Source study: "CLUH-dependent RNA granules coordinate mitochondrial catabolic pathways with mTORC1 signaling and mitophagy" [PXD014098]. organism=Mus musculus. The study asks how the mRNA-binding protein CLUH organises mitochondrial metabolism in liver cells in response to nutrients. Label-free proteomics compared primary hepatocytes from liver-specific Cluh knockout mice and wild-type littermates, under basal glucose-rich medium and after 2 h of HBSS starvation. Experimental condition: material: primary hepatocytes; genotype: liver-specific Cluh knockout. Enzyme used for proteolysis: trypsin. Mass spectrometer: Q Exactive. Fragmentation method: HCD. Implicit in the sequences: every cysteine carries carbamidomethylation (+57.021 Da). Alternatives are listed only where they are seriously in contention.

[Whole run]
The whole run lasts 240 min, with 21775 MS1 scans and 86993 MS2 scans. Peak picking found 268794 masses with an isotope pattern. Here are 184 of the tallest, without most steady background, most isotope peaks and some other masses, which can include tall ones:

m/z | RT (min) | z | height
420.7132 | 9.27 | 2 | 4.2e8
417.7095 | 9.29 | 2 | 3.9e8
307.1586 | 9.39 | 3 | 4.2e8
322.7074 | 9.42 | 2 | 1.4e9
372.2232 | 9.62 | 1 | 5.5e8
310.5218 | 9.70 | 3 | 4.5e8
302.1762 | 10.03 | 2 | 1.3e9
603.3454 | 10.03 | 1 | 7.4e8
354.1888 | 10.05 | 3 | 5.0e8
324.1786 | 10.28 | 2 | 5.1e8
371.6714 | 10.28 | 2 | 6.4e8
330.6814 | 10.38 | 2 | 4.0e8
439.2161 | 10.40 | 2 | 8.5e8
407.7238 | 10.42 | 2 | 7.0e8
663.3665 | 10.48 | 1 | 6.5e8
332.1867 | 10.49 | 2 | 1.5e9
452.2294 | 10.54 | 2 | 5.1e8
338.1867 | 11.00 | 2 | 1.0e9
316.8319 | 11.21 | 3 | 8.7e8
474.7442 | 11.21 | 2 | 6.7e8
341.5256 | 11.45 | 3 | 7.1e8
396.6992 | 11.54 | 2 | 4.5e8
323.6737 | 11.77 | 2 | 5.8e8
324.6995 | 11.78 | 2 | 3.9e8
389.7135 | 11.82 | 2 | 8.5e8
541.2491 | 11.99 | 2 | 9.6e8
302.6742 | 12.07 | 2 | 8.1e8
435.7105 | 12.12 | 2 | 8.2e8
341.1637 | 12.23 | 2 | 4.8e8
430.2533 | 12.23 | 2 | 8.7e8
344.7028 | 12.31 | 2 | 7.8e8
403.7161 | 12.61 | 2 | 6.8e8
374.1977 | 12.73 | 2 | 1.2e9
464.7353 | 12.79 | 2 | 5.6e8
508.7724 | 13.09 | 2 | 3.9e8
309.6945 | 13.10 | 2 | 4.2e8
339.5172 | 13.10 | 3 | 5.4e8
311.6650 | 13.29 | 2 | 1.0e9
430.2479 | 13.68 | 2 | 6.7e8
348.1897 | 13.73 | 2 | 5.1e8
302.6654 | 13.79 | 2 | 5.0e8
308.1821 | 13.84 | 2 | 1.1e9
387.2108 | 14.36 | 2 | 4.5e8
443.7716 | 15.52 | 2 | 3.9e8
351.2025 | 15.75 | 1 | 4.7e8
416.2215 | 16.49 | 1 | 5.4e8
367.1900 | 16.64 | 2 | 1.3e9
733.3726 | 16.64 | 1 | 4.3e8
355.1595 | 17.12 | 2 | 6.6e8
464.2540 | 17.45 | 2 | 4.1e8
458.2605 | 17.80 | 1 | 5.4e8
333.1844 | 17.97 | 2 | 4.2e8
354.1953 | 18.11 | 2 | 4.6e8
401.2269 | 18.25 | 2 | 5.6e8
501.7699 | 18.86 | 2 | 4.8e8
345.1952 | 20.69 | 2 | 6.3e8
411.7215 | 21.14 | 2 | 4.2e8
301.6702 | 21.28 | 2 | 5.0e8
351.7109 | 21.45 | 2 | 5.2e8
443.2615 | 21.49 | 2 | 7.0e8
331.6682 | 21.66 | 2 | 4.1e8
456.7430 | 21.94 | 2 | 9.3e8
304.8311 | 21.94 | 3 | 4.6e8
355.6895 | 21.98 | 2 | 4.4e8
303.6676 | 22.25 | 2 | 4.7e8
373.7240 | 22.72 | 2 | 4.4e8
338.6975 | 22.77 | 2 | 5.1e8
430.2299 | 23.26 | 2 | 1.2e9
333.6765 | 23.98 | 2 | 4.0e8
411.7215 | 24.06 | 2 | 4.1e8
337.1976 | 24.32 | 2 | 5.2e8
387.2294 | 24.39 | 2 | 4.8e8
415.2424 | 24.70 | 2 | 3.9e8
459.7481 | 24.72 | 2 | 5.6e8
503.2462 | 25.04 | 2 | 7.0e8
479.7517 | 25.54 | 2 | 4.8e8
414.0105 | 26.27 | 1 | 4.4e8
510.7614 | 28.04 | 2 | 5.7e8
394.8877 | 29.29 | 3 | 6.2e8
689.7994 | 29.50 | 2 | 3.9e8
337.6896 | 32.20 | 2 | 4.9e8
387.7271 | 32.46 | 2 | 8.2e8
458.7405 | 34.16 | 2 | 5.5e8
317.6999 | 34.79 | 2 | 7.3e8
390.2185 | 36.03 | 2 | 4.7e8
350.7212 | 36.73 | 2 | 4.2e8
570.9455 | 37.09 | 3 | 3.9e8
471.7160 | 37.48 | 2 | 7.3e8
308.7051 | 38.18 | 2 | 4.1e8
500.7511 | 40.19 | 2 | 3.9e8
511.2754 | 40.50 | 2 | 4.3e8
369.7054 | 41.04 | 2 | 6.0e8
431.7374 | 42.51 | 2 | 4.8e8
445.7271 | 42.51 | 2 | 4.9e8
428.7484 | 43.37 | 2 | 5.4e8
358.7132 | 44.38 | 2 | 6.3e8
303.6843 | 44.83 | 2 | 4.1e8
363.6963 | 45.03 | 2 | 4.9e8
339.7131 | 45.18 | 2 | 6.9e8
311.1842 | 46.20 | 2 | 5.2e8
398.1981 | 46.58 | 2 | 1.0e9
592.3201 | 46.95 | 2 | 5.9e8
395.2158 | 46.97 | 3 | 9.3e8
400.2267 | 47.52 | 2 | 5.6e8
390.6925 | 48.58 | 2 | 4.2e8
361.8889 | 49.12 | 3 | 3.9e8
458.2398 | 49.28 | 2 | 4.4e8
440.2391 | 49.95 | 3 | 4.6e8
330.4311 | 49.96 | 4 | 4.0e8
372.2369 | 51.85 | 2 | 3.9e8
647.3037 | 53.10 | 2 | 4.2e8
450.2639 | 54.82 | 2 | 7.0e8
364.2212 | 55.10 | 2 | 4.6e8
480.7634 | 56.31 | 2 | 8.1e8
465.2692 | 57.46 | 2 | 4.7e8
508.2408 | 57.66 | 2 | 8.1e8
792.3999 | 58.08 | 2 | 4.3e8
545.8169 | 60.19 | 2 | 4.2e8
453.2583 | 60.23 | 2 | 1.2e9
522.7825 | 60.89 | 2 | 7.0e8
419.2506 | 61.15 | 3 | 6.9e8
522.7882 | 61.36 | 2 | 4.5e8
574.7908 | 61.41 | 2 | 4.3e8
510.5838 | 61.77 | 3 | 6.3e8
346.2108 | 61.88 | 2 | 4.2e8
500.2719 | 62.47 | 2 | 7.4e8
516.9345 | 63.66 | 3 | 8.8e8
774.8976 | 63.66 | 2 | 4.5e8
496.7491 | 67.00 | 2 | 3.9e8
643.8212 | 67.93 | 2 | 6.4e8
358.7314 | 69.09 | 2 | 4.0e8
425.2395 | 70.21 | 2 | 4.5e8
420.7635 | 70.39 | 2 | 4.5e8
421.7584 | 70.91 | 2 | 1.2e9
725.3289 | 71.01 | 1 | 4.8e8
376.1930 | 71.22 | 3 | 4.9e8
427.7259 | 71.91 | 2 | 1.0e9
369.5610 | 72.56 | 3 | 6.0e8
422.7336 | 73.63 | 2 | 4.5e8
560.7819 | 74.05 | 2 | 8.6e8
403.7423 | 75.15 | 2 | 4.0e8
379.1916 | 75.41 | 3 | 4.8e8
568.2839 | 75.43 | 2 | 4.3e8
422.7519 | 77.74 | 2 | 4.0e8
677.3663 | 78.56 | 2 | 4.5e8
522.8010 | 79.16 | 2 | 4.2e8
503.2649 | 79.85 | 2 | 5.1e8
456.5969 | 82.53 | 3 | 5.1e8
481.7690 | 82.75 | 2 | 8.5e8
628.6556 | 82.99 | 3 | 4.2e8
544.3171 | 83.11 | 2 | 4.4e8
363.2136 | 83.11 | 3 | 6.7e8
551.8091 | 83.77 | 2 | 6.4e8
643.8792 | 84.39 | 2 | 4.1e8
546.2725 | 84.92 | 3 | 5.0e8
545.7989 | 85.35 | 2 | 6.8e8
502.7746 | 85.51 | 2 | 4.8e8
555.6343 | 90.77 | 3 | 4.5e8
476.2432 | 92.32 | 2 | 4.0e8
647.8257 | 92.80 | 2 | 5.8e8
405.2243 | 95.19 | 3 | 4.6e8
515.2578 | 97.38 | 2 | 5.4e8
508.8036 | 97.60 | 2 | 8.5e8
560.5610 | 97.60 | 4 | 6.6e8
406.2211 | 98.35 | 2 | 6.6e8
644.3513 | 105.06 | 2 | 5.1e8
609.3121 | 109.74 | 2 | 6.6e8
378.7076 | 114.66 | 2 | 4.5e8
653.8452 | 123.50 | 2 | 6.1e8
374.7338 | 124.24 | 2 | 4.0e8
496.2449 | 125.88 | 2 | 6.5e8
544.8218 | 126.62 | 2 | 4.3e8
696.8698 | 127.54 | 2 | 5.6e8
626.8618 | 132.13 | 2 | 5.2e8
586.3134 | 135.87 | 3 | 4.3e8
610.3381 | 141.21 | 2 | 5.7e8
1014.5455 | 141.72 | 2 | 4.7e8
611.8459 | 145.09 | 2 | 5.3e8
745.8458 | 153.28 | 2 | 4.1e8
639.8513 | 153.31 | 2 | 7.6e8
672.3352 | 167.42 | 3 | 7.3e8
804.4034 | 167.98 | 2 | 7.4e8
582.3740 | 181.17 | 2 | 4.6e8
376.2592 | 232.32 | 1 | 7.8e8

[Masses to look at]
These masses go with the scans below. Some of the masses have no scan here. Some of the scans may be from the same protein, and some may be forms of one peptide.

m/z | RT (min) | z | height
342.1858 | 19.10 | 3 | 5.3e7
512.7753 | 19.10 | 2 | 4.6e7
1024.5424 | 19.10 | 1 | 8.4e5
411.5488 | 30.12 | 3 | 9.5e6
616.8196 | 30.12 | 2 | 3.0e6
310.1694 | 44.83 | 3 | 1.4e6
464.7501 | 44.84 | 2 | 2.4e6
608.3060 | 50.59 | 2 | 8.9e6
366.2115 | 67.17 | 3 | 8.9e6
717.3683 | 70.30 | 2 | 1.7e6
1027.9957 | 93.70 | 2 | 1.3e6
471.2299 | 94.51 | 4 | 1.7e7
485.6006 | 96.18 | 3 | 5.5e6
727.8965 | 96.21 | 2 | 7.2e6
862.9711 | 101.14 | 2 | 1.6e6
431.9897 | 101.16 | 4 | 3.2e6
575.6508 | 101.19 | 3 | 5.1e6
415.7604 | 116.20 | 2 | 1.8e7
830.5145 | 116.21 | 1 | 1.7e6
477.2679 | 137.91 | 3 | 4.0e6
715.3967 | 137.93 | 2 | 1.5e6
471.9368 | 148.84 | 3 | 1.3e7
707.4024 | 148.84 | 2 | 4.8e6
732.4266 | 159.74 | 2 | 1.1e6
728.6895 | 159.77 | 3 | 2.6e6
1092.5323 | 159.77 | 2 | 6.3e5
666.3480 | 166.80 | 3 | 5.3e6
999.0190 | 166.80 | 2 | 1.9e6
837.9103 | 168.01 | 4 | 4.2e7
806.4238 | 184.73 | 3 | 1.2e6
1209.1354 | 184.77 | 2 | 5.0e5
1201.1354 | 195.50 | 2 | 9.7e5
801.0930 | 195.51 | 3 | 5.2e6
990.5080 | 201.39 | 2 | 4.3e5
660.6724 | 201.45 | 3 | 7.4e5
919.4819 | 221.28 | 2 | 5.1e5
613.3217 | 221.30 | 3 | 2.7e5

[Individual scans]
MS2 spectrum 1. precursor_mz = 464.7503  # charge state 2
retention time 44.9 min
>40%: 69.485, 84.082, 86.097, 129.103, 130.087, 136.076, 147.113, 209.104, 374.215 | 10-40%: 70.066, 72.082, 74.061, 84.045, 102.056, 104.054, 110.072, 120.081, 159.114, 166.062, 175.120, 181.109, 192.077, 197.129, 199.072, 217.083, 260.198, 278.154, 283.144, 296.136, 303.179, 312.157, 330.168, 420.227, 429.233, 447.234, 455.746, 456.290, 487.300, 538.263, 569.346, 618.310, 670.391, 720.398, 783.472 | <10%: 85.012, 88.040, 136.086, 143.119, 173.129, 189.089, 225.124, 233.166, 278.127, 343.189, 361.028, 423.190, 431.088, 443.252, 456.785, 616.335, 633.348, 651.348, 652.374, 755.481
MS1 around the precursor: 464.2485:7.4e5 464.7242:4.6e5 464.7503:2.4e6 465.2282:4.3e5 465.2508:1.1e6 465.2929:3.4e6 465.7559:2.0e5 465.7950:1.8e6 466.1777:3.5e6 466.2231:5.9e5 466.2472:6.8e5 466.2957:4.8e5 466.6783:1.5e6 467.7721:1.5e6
Candidate: AHSIQ(deam)IMK, secure
Protein: Large ribosomal subunit protein eL20 (Rpl18a, P62717)
Interpreted peaks:
- 147.113: y1 +K
- 278.154: y2 +M
- 720.398: y6
- 429.233: y7++ +H
- 209.104: b2 +AH
- 296.136: b3 +S
- 538.263: b5 +IQ(deam)
- 651.348: b6 +I
- 129.103: y1-H2O
- 130.087: y1-NH3
- 374.215: y3-NH3
- 616.335: y5-NH3
- 420.227: y7-H2O++
- 278.127: b3-H2O
- 181.109: a2
- 455.746: precursor-H2O++
- 312.157: SIQ(deam)-H2O internal
- 330.168: SIQ(deam) internal
- 443.252: SIQ(deam)I internal
- 84.082: immonium K-NH3
- 86.097: immonium L/I
- 104.054: immonium M
- 110.072: immonium H

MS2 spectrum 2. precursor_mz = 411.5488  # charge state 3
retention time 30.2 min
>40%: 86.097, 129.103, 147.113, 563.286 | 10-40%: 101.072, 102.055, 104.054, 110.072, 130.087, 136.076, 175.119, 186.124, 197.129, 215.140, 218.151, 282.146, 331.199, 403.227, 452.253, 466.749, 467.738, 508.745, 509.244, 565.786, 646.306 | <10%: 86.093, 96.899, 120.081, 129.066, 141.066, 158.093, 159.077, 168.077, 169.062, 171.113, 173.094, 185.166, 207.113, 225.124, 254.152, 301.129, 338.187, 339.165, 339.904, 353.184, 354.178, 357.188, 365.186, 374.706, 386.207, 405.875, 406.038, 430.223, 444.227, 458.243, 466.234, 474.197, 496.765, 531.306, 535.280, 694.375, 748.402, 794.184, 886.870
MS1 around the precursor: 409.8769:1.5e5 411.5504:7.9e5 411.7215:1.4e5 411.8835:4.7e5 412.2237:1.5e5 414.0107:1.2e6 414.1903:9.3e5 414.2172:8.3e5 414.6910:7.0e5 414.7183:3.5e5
Candidate: QGLGEGKPTSMK, secure
Protein: Cytochrome P450 3A13 (Cyp3a13, Q64464)
Interpreted peaks:
- 147.113: y1 +K
- 365.186: y3 +SM
- 466.234: y4 +T
- 563.286: y5 +P
- 282.146: y5++
- 748.402: y7 +GK
- 374.706: y7++
- 467.738: y9++ +GE
- 129.103: y1-H2O
- 130.087: y1-NH3
- 430.223: y8-H2O++
- 168.077: b2-H2O
- 169.062: b2-NH3
- 338.187: b4-H2O
- 339.165: b4-NH3
- 101.072: a1
- 158.093: a2
- 405.875: precursor-NH3+++
- 171.113: GL internal
- 186.124: GK internal
- 86.097: immonium L/I
- 102.055: immonium E
- 104.054: immonium M

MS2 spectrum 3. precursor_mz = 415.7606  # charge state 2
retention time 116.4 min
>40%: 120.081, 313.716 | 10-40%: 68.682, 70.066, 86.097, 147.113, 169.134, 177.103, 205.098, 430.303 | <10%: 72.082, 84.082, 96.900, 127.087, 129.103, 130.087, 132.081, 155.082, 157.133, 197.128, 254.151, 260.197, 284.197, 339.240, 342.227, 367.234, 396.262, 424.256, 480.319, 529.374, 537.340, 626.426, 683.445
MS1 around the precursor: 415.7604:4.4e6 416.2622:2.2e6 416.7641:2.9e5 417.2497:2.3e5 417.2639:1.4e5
Candidate: FGPVGILK, secure
Protein: Cytochrome P450 3A13 (Cyp3a13, Q64464)
Interpreted peaks:
- 147.113: y1 +K
- 260.197: y2 +L
- 430.303: y4 +GI
- 529.374: y5 +V
- 626.426: y6 +P
- 313.716: y6++
- 683.445: y7 +G
- 342.227: y7++
- 205.098: b2 +FG
- 129.103: y1-H2O
- 130.087: y1-NH3
- 177.103: a2
- 127.087: GP-CO internal
- 155.082: GP internal
- 169.134: PV-CO internal
- 197.128: PV internal
- 254.151: GPV internal
- 284.197: GIL internal
- 367.234: PVGI internal
- 480.319: PVGIL internal
- 70.066: immonium P
- 72.082: immonium V
- 84.082: immonium K-NH3
- 86.097: immonium L/I
- 120.081: immonium F

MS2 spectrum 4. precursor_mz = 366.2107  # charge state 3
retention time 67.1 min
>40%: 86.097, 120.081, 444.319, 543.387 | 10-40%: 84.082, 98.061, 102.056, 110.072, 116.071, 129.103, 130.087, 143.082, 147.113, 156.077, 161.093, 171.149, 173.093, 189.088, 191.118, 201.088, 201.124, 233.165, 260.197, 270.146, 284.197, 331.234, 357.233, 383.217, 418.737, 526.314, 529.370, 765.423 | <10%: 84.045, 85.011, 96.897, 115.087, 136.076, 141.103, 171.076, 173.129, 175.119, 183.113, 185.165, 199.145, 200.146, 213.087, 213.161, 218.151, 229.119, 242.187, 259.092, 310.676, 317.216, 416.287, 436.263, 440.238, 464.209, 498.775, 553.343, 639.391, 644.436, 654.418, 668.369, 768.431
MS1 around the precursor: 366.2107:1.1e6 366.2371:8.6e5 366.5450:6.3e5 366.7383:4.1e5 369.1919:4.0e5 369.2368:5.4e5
Candidate: IFAPN(deam)HVVAK, secure
Protein: Large ribosomal subunit protein eL20 (Rpl18a, P62717)
Interpreted peaks:
- 147.113: y1 +K
- 218.151: y2 +A
- 317.216: y3 +V
- 416.287: y4 +V
- 553.343: y5 +H
- 668.369: y6 +N(deam)
- 765.423: y7 +P
- 383.217: y7++
- 418.737: y8++ +A
- 440.238: b8++
- 129.103: y1-H2O
- 130.087: y1-NH3
- 201.124: y2-NH3
- 233.165: a2
- 84.082: immonium K-NH3
- 86.097: immonium L/I
- 110.072: immonium H
- 120.081: immonium F

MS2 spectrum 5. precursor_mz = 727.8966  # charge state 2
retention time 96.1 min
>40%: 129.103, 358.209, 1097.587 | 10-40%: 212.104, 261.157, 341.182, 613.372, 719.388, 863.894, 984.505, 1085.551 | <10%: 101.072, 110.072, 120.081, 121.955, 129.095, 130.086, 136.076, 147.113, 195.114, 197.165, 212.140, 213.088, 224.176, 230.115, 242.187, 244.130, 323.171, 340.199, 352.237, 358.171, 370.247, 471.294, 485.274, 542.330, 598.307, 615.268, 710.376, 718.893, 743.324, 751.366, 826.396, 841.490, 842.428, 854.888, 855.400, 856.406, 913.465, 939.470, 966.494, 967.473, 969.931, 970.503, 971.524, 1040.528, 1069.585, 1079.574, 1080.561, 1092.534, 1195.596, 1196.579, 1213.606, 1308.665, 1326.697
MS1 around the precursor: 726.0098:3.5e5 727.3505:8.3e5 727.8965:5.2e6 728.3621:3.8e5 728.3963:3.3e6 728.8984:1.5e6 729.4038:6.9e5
Candidate: KLQDEIDAALPNK, secure
Protein: Cytochrome P450 3A13 (Cyp3a13, Q64464)
Interpreted peaks:
- 147.113: y1 +K
- 261.157: y2 +N
- 358.209: y3 +P
- 471.294: y4 +L
- 542.330: y5 +A
- 613.372: y6 +A
- 841.490: y8 +ID
- 1085.551: y10 +DE
- 1213.606: y11 +Q
- 1326.697: y12 +L
- 242.187: b2 +KL
- 370.247: b3 +Q
- 485.274: b4 +D
- 842.428: b7 +EID
- 913.465: b8 +A
- 984.505: b9 +A
- 1097.587: b10 +L
- 129.103: y1-H2O
- 130.086: y1-NH3
- 244.130: y2-NH3
- 340.199: y3-H2O
- 341.182: y3-NH3
- 1195.596: y11-H2O
- 1196.579: y11-NH3
- 598.307: y11-H2O++
- 224.176: b2-H2O
- 352.237: b3-H2O
- 710.376: b6-NH3
- 966.494: b9-H2O
- 967.473: b9-NH3
- 1079.574: b10-H2O
- 1080.561: b10-NH3
- 1069.585: a10
- 718.893: precursor-H2O++
- 719.388: precursor-NH3++
- 212.104: PN internal
- 101.072: immonium Q

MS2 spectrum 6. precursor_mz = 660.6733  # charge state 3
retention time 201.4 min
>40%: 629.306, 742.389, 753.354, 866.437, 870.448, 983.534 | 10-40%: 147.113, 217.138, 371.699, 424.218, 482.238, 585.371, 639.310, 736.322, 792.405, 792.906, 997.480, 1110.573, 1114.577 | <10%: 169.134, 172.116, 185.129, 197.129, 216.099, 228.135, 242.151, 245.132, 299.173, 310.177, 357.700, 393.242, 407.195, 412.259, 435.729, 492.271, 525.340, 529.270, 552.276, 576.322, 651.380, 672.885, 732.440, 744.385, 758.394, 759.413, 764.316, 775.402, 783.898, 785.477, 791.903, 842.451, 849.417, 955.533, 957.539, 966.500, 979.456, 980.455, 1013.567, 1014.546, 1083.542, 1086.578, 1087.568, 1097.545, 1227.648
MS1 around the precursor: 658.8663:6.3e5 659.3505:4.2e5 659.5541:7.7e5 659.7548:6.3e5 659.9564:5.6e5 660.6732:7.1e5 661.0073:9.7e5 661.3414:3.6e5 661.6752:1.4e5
Candidate: (pyro)-QRVDFLQLMINSQNYK, secure
Protein: Cytochrome P450 3A13 (Cyp3a13, Q64464)
Interpreted peaks:
- 147.113: y1 +K
- 310.177: y2 +Y
- 424.218: y3 +N
- 552.276: y4 +Q
- 639.310: y5 +S
- 753.354: y6 +N
- 866.437: y7 +I
- 997.480: y8 +M
- 1110.573: y9 +L
- 482.238: b4
- 629.306: b5 +F
- 742.389: b6 +L
- 371.699: b6++
- 870.448: b7 +Q
- 435.729: b7++
- 983.534: b8 +L
- 492.271: b8++
- 1114.577: b9 +M
- 1227.648: b10 +I
- 407.195: y3-NH3
- 736.322: y6-NH3
- 849.417: y7-NH3
- 980.455: y8-NH3
- 966.500: b8-NH3
- 1097.545: b9-NH3
- 842.451: a7
- 955.533: a8
- 1086.578: a9
- 216.099: SQ internal
- 217.138: LM-CO internal
- 228.135: IN internal
- 242.151: LQ internal
- 245.132: LM internal

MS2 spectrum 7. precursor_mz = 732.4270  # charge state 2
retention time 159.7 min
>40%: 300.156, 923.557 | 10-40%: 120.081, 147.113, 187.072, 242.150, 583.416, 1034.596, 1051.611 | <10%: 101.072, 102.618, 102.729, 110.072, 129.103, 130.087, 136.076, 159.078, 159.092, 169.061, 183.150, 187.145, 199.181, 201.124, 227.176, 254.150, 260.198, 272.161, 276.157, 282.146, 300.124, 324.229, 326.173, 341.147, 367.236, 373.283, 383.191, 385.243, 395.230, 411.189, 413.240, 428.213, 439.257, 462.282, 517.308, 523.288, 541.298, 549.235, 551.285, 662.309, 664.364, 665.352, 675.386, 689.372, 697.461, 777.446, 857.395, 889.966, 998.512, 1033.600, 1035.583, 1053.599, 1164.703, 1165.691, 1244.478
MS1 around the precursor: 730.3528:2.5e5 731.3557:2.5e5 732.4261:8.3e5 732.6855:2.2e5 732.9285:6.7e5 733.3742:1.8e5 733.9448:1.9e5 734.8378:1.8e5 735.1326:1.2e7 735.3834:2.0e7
Candidate: Q(deam)GLLQPENPLLLK, secure
Protein: Cytochrome P450 3A13 (Cyp3a13, Q64464)
Interpreted peaks:
- 147.113: y1 +K
- 260.198: y2 +L
- 373.283: y3 +L
- 583.416: y5 +PL
- 697.461: y6 +N
- 923.557: y8 +PE
- 462.282: y8++
- 1051.611: y9 +Q
- 1164.703: y10 +L
- 187.072: b2 +Q(deam)G
- 300.156: b3 +L
- 413.240: b4 +L
- 541.298: b5 +Q
- 129.103: y1-H2O
- 130.087: y1-NH3
- 1033.600: y9-H2O
- 1034.596: y9-NH3
- 517.308: y9-H2O++
- 169.061: b2-H2O
- 282.146: b3-H2O
- 395.230: b4-H2O
- 523.288: b5-H2O
- 159.078: a2
- 272.161: a3
- 385.243: a4
- 199.181: LL-CO internal
- 227.176: LL internal
- 242.150: LQ internal
- 324.229: PLL internal
- 341.147: PEN internal
- 551.285: PENPL internal
- 664.364: PENPLL internal
- 101.072: immonium Q

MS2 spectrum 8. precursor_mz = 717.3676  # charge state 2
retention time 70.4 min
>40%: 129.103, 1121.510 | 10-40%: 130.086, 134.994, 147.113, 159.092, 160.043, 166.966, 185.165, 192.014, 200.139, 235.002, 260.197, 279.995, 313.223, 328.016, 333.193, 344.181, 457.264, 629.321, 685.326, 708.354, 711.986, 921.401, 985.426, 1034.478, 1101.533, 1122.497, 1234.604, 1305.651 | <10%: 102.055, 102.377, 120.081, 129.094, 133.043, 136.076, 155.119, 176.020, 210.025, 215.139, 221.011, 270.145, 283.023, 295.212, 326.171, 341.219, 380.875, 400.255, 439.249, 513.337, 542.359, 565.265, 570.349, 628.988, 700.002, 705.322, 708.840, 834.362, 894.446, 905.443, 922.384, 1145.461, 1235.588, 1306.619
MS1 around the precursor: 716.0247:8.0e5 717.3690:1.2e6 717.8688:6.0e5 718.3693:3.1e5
Candidate: KAISISENEEWK, secure
Protein: Cytochrome P450 3A13 (Cyp3a13, Q64464)
Interpreted peaks:
- 147.113: y1 +K
- 333.193: y2 +W
- 705.322: y5 +NEE
- 834.362: y6 +E
- 921.401: y7 +S
- 1034.478: y8 +I
- 1121.510: y9 +S
- 1234.604: y10 +I
- 1305.651: y11 +A
- 200.139: b2 +KA
- 313.223: b3 +I
- 400.255: b4 +S
- 513.337: b5 +I
- 1101.533: b10
- 129.103: y1-H2O
- 130.086: y1-NH3
- 295.212: b3-H2O
- 708.354: precursor-H2O++
- 102.055: immonium E
- 159.092: immonium W

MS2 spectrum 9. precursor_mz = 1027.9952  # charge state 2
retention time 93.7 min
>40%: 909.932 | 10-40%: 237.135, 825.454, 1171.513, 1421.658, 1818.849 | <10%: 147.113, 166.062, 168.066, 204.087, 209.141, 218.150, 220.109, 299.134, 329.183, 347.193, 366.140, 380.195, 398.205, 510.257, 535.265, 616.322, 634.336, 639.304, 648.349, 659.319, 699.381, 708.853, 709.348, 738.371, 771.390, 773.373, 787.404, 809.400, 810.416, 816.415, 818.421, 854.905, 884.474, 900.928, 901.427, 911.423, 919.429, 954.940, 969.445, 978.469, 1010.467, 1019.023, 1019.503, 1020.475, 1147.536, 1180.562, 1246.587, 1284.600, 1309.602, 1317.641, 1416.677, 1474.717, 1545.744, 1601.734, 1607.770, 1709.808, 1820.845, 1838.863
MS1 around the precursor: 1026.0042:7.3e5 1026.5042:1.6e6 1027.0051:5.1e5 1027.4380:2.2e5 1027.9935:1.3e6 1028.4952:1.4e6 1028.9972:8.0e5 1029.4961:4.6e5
Candidate: no reliable match

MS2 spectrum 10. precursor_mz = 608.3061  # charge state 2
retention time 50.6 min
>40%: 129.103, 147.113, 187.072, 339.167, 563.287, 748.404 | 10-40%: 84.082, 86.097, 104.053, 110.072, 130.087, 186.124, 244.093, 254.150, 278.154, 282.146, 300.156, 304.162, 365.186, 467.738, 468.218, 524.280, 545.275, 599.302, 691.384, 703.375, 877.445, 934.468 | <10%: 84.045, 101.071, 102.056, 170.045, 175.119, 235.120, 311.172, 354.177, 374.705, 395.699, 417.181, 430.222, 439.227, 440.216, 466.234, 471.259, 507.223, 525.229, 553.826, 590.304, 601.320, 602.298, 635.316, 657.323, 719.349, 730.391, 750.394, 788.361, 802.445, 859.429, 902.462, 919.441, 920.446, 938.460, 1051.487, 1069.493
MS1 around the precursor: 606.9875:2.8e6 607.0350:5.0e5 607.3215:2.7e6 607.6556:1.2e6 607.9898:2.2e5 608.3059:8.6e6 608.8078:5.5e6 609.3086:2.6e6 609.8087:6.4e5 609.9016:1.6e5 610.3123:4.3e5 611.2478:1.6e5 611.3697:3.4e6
Against scan 2, this peptide measures about 17.03 Da lighter. Shared peaks include scan 2's y1, y3, y4, y5, y7, y7++ and y9++.
Candidate: (pyro)-QGLGEGKPTSMK, secure
Protein: Cytochrome P450 3A13 (Cyp3a13, Q64464)
Interpreted peaks:
- 147.113: y1 +K
- 278.154: y2 +M
- 365.186: y3 +S
- 466.234: y4 +T
- 563.287: y5 +P
- 691.384: y6 +K
- 748.404: y7 +G
- 374.705: y7++
- 877.445: y8 +E
- 439.227: y8++
- 934.468: y9 +G
- 467.738: y9++
- 524.280: y10++ +L
- 282.146: b3 +(pyro)-QGL
- 339.167: b4 +G
- 525.229: b6 +EG
- 938.460: b10
- 1069.493: b11 +M
- 129.103: y1-H2O
- 130.087: y1-NH3
- 545.275: y5-H2O
- 730.391: y7-H2O
- 859.429: y8-H2O
- 430.222: y8-H2O++
- 507.223: b6-H2O
- 635.316: b7-H2O
- 920.446: b10-H2O
- 1051.487: b11-H2O
- 84.045: a1
- 254.150: a3
- 311.172: a4
- 599.302: precursor-H2O++
- 186.124: GK internal
- 187.072: GE internal
- 244.093: GEG internal
- 300.156: LGE internal
- 417.181: PTSM internal
- 84.082: immonium K-NH3
- 86.097: immonium L/I
- 101.071: immonium Q
- 102.056: immonium E
- 104.053: immonium M
Probably co-isolated: HPQVQEAQVVGVKDER, charge 3, m/z 606.99; its peaks: y1 175.119, b2 235.120, y2 304.162, b5 590.304, y6 703.375, b6 719.349, y7 802.445

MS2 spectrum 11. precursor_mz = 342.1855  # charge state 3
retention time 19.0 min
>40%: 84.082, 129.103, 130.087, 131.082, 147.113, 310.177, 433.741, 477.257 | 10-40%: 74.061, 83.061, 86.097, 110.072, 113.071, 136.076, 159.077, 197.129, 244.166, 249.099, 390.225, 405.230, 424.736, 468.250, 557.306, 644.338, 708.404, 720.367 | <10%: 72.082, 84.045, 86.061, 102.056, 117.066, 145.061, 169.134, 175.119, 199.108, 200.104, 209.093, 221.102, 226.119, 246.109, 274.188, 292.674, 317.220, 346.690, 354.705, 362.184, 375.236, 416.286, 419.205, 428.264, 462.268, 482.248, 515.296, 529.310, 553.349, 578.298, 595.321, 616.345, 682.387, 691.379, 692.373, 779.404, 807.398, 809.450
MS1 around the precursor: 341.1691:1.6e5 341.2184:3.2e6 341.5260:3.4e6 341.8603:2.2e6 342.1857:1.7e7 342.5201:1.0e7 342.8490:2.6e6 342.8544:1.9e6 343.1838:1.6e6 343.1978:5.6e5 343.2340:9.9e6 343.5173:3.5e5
Candidate: ASGTLREYK, secure
Protein: Large ribosomal subunit protein eL20 (Rpl18a, P62717)
Interpreted peaks:
- 147.113: y1 +K
- 74.061: y1++
- 310.177: y2 +Y
- 595.321: y4 +RE
- 708.404: y5 +L
- 354.705: y5++
- 809.450: y6 +T
- 405.230: y6++
- 433.741: y7++ +G
- 477.257: y8++ +S
- 159.077: b2 +AS
- 129.103: y1-H2O
- 130.087: y1-NH3
- 578.298: y4-NH3
- 691.379: y5-NH3
- 424.736: y7-H2O++
- 468.250: y8-H2O++
- 131.082: a2
- 117.066: SG-CO internal
- 145.061: SG internal
- 246.109: SGT internal
- 428.264: GTLR internal
- 84.045: immonium E-H2O
- 84.082: immonium K-NH3
- 86.097: immonium L/I
- 102.056: immonium E
- 136.076: immonium Y

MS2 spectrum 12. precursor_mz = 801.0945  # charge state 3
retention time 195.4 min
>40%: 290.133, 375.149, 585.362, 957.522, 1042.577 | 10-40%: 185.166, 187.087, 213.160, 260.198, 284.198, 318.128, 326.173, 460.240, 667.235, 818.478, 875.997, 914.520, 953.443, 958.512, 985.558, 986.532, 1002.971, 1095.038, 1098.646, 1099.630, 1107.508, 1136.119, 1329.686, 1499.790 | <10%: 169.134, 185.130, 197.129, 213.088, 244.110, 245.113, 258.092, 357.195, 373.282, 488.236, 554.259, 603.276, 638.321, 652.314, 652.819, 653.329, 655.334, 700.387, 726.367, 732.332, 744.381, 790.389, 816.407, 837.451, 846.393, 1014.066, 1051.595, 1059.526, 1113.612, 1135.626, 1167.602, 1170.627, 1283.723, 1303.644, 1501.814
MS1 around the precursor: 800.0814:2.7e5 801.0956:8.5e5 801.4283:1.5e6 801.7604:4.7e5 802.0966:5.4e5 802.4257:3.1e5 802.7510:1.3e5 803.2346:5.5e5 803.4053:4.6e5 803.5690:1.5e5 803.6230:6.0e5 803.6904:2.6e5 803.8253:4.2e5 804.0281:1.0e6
Candidate: MWGLYDGRQPVLAITDPDIIK, secure
Protein: Cytochrome P450 3A13 (Cyp3a13, Q64464)
Interpreted peaks:
- 260.198: y2 +IK
- 373.282: y3 +I
- 585.362: y5 +PD
- 700.387: y6 +D
- 914.520: y8 +IT
- 985.558: y9 +A
- 1098.646: y10 +L
- 818.478: y15++
- 875.997: y16++ +D
- 957.522: y17++ +Y
- 1014.066: y18++ +L
- 1042.577: y19++ +G
- 1135.626: y20++ +W
- 318.128: b2 +MW
- 375.149: b3 +G
- 488.236: b4 +L
- 1107.508: b9
- 554.259: b9++
- 652.314: b11++ +PV
- 744.381: b13++ +LA
- 290.133: a2
- 460.240: a4
- 169.134: PV-CO internal
- 185.130: LA internal
- 185.166: VL-CO internal
- 197.129: PV internal
- 213.088: DP internal
- 213.160: VL internal
- 244.110: WG internal
- 284.198: VLA internal
- 326.173: PDI internal
- 357.195: WGL internal

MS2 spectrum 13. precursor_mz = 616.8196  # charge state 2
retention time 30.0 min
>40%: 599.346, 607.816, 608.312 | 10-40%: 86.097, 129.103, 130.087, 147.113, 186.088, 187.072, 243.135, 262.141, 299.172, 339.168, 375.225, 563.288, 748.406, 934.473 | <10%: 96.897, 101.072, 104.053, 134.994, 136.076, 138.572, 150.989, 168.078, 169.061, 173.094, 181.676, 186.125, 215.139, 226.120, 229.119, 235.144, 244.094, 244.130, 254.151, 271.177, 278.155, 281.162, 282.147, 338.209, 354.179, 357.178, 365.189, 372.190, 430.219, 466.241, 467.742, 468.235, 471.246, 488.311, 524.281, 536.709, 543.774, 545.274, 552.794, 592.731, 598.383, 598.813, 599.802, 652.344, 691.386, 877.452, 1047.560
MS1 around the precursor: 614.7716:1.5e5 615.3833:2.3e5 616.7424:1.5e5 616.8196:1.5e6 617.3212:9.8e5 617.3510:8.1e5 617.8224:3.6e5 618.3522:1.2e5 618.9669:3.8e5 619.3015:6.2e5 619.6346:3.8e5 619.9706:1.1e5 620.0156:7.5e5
The same neutral mass as scan 2, in a different charge state and at about the same time. Recurring here: that scan's y1, y3, y4, y5, y7 and y9++.
Candidate: QGLGEGKPTSMK, secure
Protein: Cytochrome P450 3A13 (Cyp3a13, Q64464)
Interpreted peaks:
- 147.113: y1 +K
- 278.155: y2 +M
- 365.189: y3 +S
- 466.241: y4 +T
- 563.288: y5 +P
- 691.386: y6 +K
- 748.406: y7 +G
- 877.452: y8 +E
- 934.473: y9 +G
- 467.742: y9++
- 1047.560: y10 +L
- 524.281: y10++
- 552.794: y11++ +G
- 186.088: b2 +QG
- 299.172: b3 +L
- 543.774: b11++
- 129.103: y1-H2O
- 130.087: y1-NH3
- 545.274: y5-H2O
- 430.219: y8-H2O++
- 168.078: b2-H2O
- 169.061: b2-NH3
- 281.162: b3-H2O
- 282.147: b3-NH3
- 339.168: b4-NH3
- 652.344: b7-H2O
- 101.072: a1
- 271.177: a3
- 607.816: precursor-H2O++
- 608.312: precursor-NH3++
- 186.125: GK internal
- 187.072: GE internal
- 244.094: GEG internal
- 357.178: GLGE internal
- 372.190: GEGK internal
- 86.097: immonium L/I
- 104.053: immonium M

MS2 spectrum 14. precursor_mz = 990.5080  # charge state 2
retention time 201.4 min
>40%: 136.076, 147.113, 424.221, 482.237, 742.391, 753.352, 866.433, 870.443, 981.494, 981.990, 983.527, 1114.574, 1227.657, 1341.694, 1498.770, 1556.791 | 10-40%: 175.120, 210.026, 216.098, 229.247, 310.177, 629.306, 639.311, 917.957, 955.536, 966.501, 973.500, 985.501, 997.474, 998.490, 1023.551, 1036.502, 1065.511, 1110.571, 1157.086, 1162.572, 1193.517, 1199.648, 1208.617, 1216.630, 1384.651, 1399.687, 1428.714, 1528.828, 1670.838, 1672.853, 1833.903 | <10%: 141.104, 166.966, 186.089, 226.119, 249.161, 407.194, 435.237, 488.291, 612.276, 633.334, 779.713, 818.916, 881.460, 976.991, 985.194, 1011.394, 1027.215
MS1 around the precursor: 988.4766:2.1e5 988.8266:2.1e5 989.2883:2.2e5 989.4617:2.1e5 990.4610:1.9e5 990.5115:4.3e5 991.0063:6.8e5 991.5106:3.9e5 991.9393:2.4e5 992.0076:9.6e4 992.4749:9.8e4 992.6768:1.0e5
Same neutral mass as scan 6, in a different charge state and at about the same time. Recurring here: that scan's y1, y2, y3, y5, y6, y7, y8 and y9.
Candidate: (pyro)-QRVDFLQLMINSQNYK, secure
Protein: Cytochrome P450 3A13 (Cyp3a13, Q64464)
Interpreted peaks:
- 147.113: y1 +K
- 310.177: y2 +Y
- 424.221: y3 +N
- 639.311: y5 +SQ
- 753.352: y6 +N
- 866.433: y7 +I
- 997.474: y8 +M
- 1110.571: y9 +L
- 1498.770: y12 +FLQ
- 482.237: b4
- 629.306: b5 +F
- 742.391: b6 +L
- 870.443: b7 +Q
- 983.527: b8 +L
- 1114.574: b9 +M
- 1227.657: b10 +I
- 1341.694: b11 +N
- 1428.714: b12 +S
- 1556.791: b13 +Q
- 1670.838: b14 +N
- 1833.903: b15 +Y
- 407.194: y3-NH3
- 612.276: b5-NH3
- 966.501: b8-NH3
- 955.536: a8
- 981.494: precursor-H2O++
- 981.990: precursor-NH3++
- 216.098: SQ internal
- 136.076: immonium Y

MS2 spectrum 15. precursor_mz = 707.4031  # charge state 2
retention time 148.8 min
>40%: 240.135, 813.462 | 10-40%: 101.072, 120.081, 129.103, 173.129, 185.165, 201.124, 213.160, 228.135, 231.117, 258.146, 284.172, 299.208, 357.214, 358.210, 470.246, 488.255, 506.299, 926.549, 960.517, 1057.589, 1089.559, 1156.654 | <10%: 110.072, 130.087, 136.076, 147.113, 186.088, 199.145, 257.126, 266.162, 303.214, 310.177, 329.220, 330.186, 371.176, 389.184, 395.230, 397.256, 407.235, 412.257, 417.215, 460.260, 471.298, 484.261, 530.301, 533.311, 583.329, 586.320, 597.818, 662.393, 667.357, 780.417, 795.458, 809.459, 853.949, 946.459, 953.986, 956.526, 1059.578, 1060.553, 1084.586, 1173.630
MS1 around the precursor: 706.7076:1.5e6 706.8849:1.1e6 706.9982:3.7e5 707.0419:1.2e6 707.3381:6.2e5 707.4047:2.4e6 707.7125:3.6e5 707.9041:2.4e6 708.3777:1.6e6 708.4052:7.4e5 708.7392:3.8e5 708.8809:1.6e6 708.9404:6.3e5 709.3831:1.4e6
Candidate: GTVVMIPTFALHK, secure
Protein: Cytochrome P450 3A13 (Cyp3a13, Q64464)
Interpreted peaks:
- 147.113: y1 +K
- 284.172: y2 +H
- 397.256: y3 +L
- 813.462: y7
- 407.235: y7++
- 926.549: y8 +I
- 1057.589: y9 +M
- 1156.654: y10 +V
- 258.146: b3 +GTV
- 357.214: b4 +V
- 488.255: b5 +M
- 129.103: y1-H2O
- 130.087: y1-NH3
- 266.162: y2-H2O
- 795.458: y7-H2O
- 240.135: b3-H2O
- 470.246: b5-H2O
- 583.329: b6-H2O
- 329.220: a4
- 460.260: a5
- 199.145: VV internal
- 231.117: VM internal
- 330.186: VVM internal
- 417.215: PTFA internal
- 530.301: PTFAL internal
- 667.357: PTFALH internal
- 110.072: immonium H
- 120.081: immonium F
Probably co-isolated: TVQGAFFGVPVYK, charge 2, m/z 706.88; its peaks: b2 201.124, y2 310.177, y4 506.299, y6 662.393, y7 809.459, y8 956.526, y10 1084.586

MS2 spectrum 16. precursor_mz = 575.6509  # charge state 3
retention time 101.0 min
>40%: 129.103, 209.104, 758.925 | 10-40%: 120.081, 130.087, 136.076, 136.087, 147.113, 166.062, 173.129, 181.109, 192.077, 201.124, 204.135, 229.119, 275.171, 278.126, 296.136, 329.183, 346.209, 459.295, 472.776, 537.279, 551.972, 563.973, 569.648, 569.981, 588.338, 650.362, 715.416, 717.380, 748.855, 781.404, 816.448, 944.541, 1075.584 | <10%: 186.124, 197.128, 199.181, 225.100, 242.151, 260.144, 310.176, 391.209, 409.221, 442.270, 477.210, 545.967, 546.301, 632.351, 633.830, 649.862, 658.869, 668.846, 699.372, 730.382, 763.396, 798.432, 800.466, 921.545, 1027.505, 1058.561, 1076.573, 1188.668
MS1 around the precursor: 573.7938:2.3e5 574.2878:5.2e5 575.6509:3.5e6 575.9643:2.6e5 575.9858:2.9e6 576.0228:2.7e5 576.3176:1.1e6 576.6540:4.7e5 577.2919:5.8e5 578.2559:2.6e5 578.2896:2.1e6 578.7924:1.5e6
Against scan 1, this peptide measures about 796.44 Da heavier. Shared peaks include scan 1's b2, b3 and y1.
Candidate: AHSIQIMKVEEIAAGK, secure
Protein: Large ribosomal subunit protein eL20 (Rpl18a, P62717)
Interpreted peaks:
- 147.113: y1 +K
- 204.135: y2 +G
- 275.171: y3 +A
- 346.209: y4 +A
- 459.295: y5 +I
- 588.338: y6 +E
- 717.380: y7 +E
- 816.448: y8 +V
- 944.541: y9 +K
- 472.776: y9++
- 1075.584: y10 +M
- 1188.668: y11 +I
- 658.869: y12++ +Q
- 715.416: y13++ +I
- 758.925: y14++ +S
- 551.972: y15+++ +H
- 209.104: b2 +AH
- 296.136: b3 +S
- 409.221: b4 +I
- 537.279: b5 +Q
- 650.362: b6 +I
- 781.404: b7 +M
- 391.209: b7++
- 633.830: b11++
- 129.103: y1-H2O
- 130.087: y1-NH3
- 186.124: y2-H2O
- 329.183: y4-NH3
- 442.270: y5-NH3
- 699.372: y7-H2O
- 798.432: y8-H2O
- 1058.561: y10-NH3
- 649.862: y12-H2O++
- 278.126: b3-H2O
- 632.351: b6-H2O
- 763.396: b7-H2O
- 181.109: a2
- 569.648: precursor-H2O+++
- 569.981: precursor-NH3+++
- 173.129: SI-CO internal
- 201.124: SI internal
- 225.100: HS internal
- 229.119: VE internal
- 242.151: IQ internal
- 260.144: MK internal

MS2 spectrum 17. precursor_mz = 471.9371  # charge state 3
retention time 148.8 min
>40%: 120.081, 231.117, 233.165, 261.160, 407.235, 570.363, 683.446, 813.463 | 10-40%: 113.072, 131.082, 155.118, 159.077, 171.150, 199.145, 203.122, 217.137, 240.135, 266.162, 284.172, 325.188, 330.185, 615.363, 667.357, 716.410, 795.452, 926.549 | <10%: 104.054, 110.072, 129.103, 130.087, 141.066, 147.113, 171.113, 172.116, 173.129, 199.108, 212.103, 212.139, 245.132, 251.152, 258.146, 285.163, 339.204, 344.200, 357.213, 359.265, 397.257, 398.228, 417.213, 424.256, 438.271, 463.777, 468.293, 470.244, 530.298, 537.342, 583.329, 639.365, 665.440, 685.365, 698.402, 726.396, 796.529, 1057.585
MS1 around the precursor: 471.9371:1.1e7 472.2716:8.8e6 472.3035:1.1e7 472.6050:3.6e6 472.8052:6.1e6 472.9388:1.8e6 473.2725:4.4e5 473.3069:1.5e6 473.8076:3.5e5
Same neutral mass as scan 15, in a different charge state and at about the same time. Recurring here: that scan's b4, y1, y2, y3, y7, y7++, y8 and y9.
Candidate: GTVVMIPTFALHK, secure
Protein: Cytochrome P450 3A13 (Cyp3a13, Q64464)
Interpreted peaks:
- 147.113: y1 +K
- 284.172: y2 +H
- 397.257: y3 +L
- 468.293: y4 +A
- 615.363: y5 +F
- 716.410: y6 +T
- 813.463: y7 +P
- 407.235: y7++
- 926.549: y8 +I
- 463.777: y8++
- 1057.585: y9 +M
- 159.077: b2 +GT
- 258.146: b3 +V
- 357.213: b4 +V
- 129.103: y1-H2O
- 130.087: y1-NH3
- 266.162: y2-H2O
- 795.452: y7-H2O
- 398.228: y7-H2O++
- 141.066: b2-H2O
- 240.135: b3-H2O
- 339.204: b4-H2O
- 470.244: b5-H2O
- 583.329: b6-H2O
- 131.082: a2
- 171.113: PT-CO internal
- 171.150: VV-CO internal
- 199.108: PT internal
- 199.145: VV internal
- 203.122: VM-CO internal
- 217.137: MI-CO internal
- 231.117: VM internal
- 245.132: MI internal
- 251.152: LH internal
- 330.185: VVM internal
- 344.200: VMI internal
- 417.213: PTFA internal
- 530.298: PTFAL internal
- 667.357: PTFALH internal
- 104.054: immonium M
- 110.072: immonium H
- 120.081: immonium F

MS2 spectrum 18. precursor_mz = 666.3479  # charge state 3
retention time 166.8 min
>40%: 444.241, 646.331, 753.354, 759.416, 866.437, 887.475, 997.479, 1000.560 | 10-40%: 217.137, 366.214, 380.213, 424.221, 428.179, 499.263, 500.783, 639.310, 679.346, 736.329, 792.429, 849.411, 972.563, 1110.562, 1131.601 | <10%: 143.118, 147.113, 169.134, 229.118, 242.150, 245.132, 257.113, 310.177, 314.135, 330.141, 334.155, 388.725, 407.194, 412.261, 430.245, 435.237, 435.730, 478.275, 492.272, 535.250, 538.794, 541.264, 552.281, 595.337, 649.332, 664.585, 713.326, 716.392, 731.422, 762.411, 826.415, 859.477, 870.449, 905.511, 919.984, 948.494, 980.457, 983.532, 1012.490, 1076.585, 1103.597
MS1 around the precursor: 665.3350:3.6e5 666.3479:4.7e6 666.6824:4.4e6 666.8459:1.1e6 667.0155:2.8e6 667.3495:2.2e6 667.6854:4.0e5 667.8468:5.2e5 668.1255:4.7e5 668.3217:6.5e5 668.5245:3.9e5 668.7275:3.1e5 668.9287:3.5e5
Compared with scan 14, this peptide measures about 17.02 Da heavier. The peaks in common include scan 14's y1, y2, y3, y5, y6, y7, y8 and y9. Moved by the same mass: that scan's b4 to 499.263, b5 to 646.331, b6 to 759.416, b7 to 887.475, b8 to 1000.560.
Candidate: QRVDFLQLMINSQNYK, secure
Protein: Cytochrome P450 3A13 (Cyp3a13, Q64464)
Interpreted peaks:
- 147.113: y1 +K
- 310.177: y2 +Y
- 424.221: y3 +N
- 552.281: y4 +Q
- 639.310: y5 +S
- 753.354: y6 +N
- 866.437: y7 +I
- 997.479: y8 +M
- 1110.562: y9 +L
- 499.263: b4
- 646.331: b5 +F
- 759.416: b6 +L
- 380.213: b6++
- 887.475: b7 +Q
- 444.241: b7++
- 1000.560: b8 +L
- 500.783: b8++
- 1131.601: b9 +M
- 407.194: y3-NH3
- 535.250: y4-NH3
- 736.329: y6-NH3
- 849.411: y7-NH3
- 980.457: y8-NH3
- 870.449: b7-NH3
- 435.237: b7-H2O++
- 435.730: b7-NH3++
- 983.532: b8-NH3
- 492.272: b8-NH3++
- 731.422: a6
- 859.477: a7
- 972.563: a8
- 217.137: LM-CO internal
- 242.150: LQ internal
- 245.132: LM internal
- 330.141: NSQ internal

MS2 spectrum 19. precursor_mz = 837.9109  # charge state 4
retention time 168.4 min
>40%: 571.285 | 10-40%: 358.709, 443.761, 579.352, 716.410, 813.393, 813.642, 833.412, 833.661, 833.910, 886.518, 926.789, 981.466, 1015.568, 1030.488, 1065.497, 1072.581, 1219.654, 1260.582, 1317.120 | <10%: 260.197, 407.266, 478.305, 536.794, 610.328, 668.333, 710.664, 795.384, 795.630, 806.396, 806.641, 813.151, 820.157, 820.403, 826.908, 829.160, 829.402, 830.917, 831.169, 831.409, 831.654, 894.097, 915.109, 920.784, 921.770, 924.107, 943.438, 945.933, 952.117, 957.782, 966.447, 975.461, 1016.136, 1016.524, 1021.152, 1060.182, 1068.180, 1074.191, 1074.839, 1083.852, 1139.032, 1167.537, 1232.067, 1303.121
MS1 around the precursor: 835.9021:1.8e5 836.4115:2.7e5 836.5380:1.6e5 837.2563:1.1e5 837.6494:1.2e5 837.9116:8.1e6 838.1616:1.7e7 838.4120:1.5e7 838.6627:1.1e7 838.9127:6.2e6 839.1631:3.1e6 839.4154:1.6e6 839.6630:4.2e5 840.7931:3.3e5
Candidate: none found

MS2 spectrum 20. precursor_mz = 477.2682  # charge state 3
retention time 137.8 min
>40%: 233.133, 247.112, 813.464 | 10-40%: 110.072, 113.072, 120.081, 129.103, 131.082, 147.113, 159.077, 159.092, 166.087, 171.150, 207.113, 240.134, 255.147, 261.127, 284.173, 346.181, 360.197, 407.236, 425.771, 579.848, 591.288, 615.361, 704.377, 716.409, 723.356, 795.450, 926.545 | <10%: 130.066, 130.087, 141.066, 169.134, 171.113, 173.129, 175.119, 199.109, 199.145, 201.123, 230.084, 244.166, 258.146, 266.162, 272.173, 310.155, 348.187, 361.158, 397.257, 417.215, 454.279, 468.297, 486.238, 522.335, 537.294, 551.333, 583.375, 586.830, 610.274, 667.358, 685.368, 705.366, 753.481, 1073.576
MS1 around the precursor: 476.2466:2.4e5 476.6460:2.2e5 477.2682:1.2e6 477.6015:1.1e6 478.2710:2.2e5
Compared with scan 15, the neutral mass is about 15.99 Da heavier. Recurring here: scan 15's b3, y1, y2, y3, y7, y7++ and y8. Moved by the same mass: that scan's y9 to 1073.576.
Candidate: GTVVM(ox)IPTFALHK, secure
Protein: Cytochrome P450 3A13 (Cyp3a13, Q64464)
Interpreted peaks:
- 147.113: y1 +K
- 284.173: y2 +H
- 397.257: y3 +L
- 468.297: y4 +A
- 615.361: y5 +F
- 716.409: y6 +T
- 813.464: y7 +P
- 407.236: y7++
- 926.545: y8 +I
- 1073.576: y9 +M(ox)
- 537.294: y9++
- 586.830: y10++ +V
- 159.077: b2 +GT
- 258.146: b3 +V
- 129.103: y1-H2O
- 130.087: y1-NH3
- 266.162: y2-H2O
- 795.450: y7-H2O
- 141.066: b2-H2O
- 240.134: b3-H2O
- 486.238: b5-H2O
- 131.082: a2
- 171.113: PT-CO internal
- 171.150: VV-CO internal
- 173.129: TV-CO internal
- 199.109: PT internal
- 199.145: VV internal
- 201.123: TV internal
- 233.133: M(ox)I-CO internal
- 247.112: VM(ox) internal
- 261.127: M(ox)I internal
- 346.181: VVM(ox) internal
- 360.197: VM(ox)I internal
- 417.215: PTFA internal
- 667.358: PTFALH internal
- 110.072: immonium H
- 120.081: immonium F
Probably co-isolated: SAQHWLLDGFPR, charge 3, m/z 476.25; its peaks: y1 175.119, y2 272.173, y5 591.288, b5 610.274, y6 704.377, b6 723.356

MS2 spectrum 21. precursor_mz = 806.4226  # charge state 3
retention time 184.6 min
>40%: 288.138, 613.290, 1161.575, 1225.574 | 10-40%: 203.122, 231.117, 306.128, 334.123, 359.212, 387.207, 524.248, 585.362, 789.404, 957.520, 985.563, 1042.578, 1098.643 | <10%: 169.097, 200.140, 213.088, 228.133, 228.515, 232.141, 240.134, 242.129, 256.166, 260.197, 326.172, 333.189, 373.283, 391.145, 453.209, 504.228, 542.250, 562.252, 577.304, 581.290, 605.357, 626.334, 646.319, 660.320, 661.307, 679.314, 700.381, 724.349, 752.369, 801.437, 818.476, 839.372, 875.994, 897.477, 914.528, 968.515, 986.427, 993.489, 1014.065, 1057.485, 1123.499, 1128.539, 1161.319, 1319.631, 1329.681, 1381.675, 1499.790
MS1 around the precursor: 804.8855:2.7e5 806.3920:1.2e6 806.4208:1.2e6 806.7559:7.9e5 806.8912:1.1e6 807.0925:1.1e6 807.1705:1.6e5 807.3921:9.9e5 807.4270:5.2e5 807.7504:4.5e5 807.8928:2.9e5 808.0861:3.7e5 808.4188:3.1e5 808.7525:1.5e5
Compared with scan 12, the neutral mass is about 15.98 Da heavier. Shared peaks include scan 12's y8, y9, y10, y15++, y16++, y17++, y18++ and y19++. Shifted by that mass, divided by the ion's charge: scan 12's b4 to 504.228, b9 to 1123.499, b9++ to 562.252, b11++ to 660.320, b13++ to 752.369.
Candidate: M(ox)WGLYDGRQPVLAITDPDIIK, secure
Protein: Cytochrome P450 3A13 (Cyp3a13, Q64464)
Interpreted peaks:
- 260.197: y2 +IK
- 373.283: y3 +I
- 585.362: y5 +PD
- 700.381: y6 +D
- 801.437: y7 +T
- 914.528: y8 +I
- 985.563: y9 +A
- 1098.643: y10 +L
- 818.476: y15++
- 875.994: y16++ +D
- 957.520: y17++ +Y
- 1014.065: y18++ +L
- 1042.578: y19++ +G
- 334.123: b2 +M(ox)W
- 391.145: b3 +G
- 504.228: b4 +L
- 1123.499: b9
- 562.252: b9++
- 1319.631: b11 +PV
- 660.320: b11++
- 752.369: b13++ +LA
- 968.515: y9-NH3
- 306.128: a2
- 326.172: PDI internal
Probably co-isolated: MVGVPAAFDM(ox)MLTGR, charge 2, m/z 806.39; its peaks: b2 231.117, y2 232.141, b3 288.138, y3 333.189, b4 387.207, b7 626.334, y6 724.349, y7 839.372, y9 1057.485, y11 1225.574

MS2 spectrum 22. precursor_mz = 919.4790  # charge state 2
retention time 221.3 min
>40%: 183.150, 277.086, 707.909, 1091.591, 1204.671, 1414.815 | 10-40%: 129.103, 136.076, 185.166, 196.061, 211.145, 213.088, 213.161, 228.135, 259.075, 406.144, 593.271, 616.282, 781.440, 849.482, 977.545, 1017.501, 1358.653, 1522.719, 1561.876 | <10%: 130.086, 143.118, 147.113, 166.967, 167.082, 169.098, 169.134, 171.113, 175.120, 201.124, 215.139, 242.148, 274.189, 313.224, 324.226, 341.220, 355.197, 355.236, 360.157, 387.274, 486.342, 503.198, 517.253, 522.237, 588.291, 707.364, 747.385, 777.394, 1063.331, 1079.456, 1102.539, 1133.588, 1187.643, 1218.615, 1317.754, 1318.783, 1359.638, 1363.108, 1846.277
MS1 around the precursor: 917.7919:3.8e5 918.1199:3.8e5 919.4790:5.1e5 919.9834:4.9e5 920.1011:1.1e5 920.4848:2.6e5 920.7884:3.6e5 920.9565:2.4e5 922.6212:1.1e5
Candidate: EM(ox)FPIINQFTDVLVR, secure
Protein: Cytochrome P450 3A13 (Cyp3a13, Q64464)
Interpreted peaks:
- 175.120: y1 +R
- 274.189: y2 +V
- 387.274: y3 +L
- 486.342: y4 +V
- 849.482: y7 +FTD
- 977.545: y8 +Q
- 1091.591: y9 +N
- 1204.671: y10 +I
- 1317.754: y11 +I
- 1414.815: y12 +P
- 707.909: y12++
- 1561.876: y13 +F
- 781.440: y13++
- 277.086: b2 +EM(ox)
- 747.385: b6
- 1187.643: y10-NH3
- 213.088: b2-CH4SO
- 259.075: b2-H2O
- 360.157: b3-CH4SO
- 406.144: b3-H2O
- 503.198: b4-H2O
- 616.282: b5-H2O
- 183.150: PI-CO internal
- 185.166: VL-CO internal
- 211.145: PI internal
- 213.161: VL internal
- 228.135: IN internal
- 341.220: IIN internal

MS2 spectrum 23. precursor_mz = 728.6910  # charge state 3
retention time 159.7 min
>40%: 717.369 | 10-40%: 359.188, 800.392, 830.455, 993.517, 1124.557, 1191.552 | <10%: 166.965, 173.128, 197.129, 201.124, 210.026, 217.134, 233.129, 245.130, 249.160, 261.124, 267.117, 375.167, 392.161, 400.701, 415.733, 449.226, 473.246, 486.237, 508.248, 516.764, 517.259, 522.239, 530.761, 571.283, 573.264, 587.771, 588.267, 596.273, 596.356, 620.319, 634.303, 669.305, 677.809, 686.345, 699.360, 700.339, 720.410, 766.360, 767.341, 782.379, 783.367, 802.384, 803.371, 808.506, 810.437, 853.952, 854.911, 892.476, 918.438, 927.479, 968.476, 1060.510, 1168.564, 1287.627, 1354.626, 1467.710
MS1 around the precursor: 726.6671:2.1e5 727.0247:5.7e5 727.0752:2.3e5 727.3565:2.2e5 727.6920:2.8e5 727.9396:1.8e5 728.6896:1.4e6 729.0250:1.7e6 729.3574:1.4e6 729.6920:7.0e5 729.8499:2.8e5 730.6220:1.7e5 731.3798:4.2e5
Candidate: KNQDSINPYMYLPFGSGPR, secure
Protein: Cytochrome P450 3A13 (Cyp3a13, Q64464)
Interpreted peaks:
- 473.246: y5
- 620.319: y6 +F
- 717.369: y7 +P
- 359.188: y7++
- 830.455: y8 +L
- 415.733: y8++
- 993.517: y9 +Y
- 1124.557: y10 +M
- 1287.627: y11 +Y
- 486.237: b4
- 573.264: b5 +S
- 686.345: b6 +I
- 800.392: b7 +N
- 400.701: b7++
- 449.226: b8++ +P
- 1060.510: b9 +Y
- 530.761: b9++
- 1191.552: b10 +M
- 596.273: b10++
- 1354.626: b11 +Y
- 677.809: b11++
- 1467.710: b12 +L
- 699.360: y7-H2O
- 700.339: y7-NH3
- 782.379: b7-H2O
- 783.367: b7-NH3
- 522.239: b9-NH3++
- 587.771: b10-NH3++
- 669.305: b11-NH3++
- 173.128: SI-CO internal
- 201.124: SI internal
- 217.134: PF-CO internal
- 233.129: PY-CO internal
- 245.130: PF internal
- 261.124: PY internal
- 375.167: NPY internal

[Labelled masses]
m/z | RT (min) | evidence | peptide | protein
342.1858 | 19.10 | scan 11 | ASGTLREYK | Rpl18a
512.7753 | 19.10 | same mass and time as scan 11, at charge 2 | ASGTLREYK | Rpl18a
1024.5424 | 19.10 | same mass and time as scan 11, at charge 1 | ASGTLREYK | Rpl18a
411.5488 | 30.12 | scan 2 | QGLGEGKPTSMK | Cyp3a13
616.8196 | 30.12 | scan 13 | QGLGEGKPTSMK | Cyp3a13
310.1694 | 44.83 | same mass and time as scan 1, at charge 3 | AHSIQ(deam)IMK | Rpl18a
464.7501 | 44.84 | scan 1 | AHSIQ(deam)IMK | Rpl18a
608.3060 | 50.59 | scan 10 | (pyro)-QGLGEGKPTSMK | Cyp3a13
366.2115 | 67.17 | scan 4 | IFAPN(deam)HVVAK | Rpl18a
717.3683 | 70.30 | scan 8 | KAISISENEEWK | Cyp3a13
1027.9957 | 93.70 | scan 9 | unknown | -
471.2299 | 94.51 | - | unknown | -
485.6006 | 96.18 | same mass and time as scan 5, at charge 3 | KLQDEIDAALPNK | Cyp3a13
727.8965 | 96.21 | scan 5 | KLQDEIDAALPNK | Cyp3a13
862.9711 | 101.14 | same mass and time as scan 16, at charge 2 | AHSIQIMKVEEIAAGK | Rpl18a
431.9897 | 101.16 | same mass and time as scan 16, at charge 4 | AHSIQIMKVEEIAAGK | Rpl18a
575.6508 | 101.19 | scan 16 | AHSIQIMKVEEIAAGK | Rpl18a
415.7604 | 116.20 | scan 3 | FGPVGILK | Cyp3a13
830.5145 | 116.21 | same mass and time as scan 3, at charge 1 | FGPVGILK | Cyp3a13
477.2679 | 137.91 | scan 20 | GTVVM(ox)IPTFALHK | Cyp3a13
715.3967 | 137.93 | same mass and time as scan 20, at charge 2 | GTVVM(ox)IPTFALHK | Cyp3a13
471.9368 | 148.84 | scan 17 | GTVVMIPTFALHK | Cyp3a13
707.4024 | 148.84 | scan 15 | GTVVMIPTFALHK | Cyp3a13
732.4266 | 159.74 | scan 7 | Q(deam)GLLQPENPLLLK | Cyp3a13
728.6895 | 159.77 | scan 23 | KNQDSINPYMYLPFGSGPR | Cyp3a13
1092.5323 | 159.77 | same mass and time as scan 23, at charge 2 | KNQDSINPYMYLPFGSGPR | Cyp3a13
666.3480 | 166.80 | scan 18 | QRVDFLQLMINSQNYK | Cyp3a13
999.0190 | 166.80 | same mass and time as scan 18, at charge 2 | QRVDFLQLMINSQNYK | Cyp3a13
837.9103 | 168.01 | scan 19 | unknown | -
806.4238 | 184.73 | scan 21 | M(ox)WGLYDGRQPVLAITDPDIIK | Cyp3a13
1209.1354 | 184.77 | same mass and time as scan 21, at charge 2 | M(ox)WGLYDGRQPVLAITDPDIIK | Cyp3a13
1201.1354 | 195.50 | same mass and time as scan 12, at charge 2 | MWGLYDGRQPVLAITDPDIIK | Cyp3a13
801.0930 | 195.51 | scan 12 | MWGLYDGRQPVLAITDPDIIK | Cyp3a13
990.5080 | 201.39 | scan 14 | (pyro)-QRVDFLQLMINSQNYK | Cyp3a13
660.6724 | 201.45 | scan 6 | (pyro)-QRVDFLQLMINSQNYK | Cyp3a13
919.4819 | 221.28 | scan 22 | EM(ox)FPIINQFTDVLVR | Cyp3a13
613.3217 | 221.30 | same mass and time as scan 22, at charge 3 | EM(ox)FPIINQFTDVLVR | Cyp3a13

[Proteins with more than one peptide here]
- Scans 1, 4, 11 and 16: 4 peptides of Large ribosomal subunit protein eL20 (Rpl18a, P62717). These scans cover residues 3-11, 32-41 and 121-136 of its 176 residues.
- Scans 2, 3, 5, 6, 7, 8, 10, 12, 13, 14, 15, 17, 18, 20, 21, 22 and 23: 10 peptides of Cytochrome P450 3A13 (Cyp3a13, Q64464). These scans cover residues 71-91, 108-127, 144-158, 162-173, 267-282, 330-342, 391-403, 422-440 and 480-492 of its 503 residues.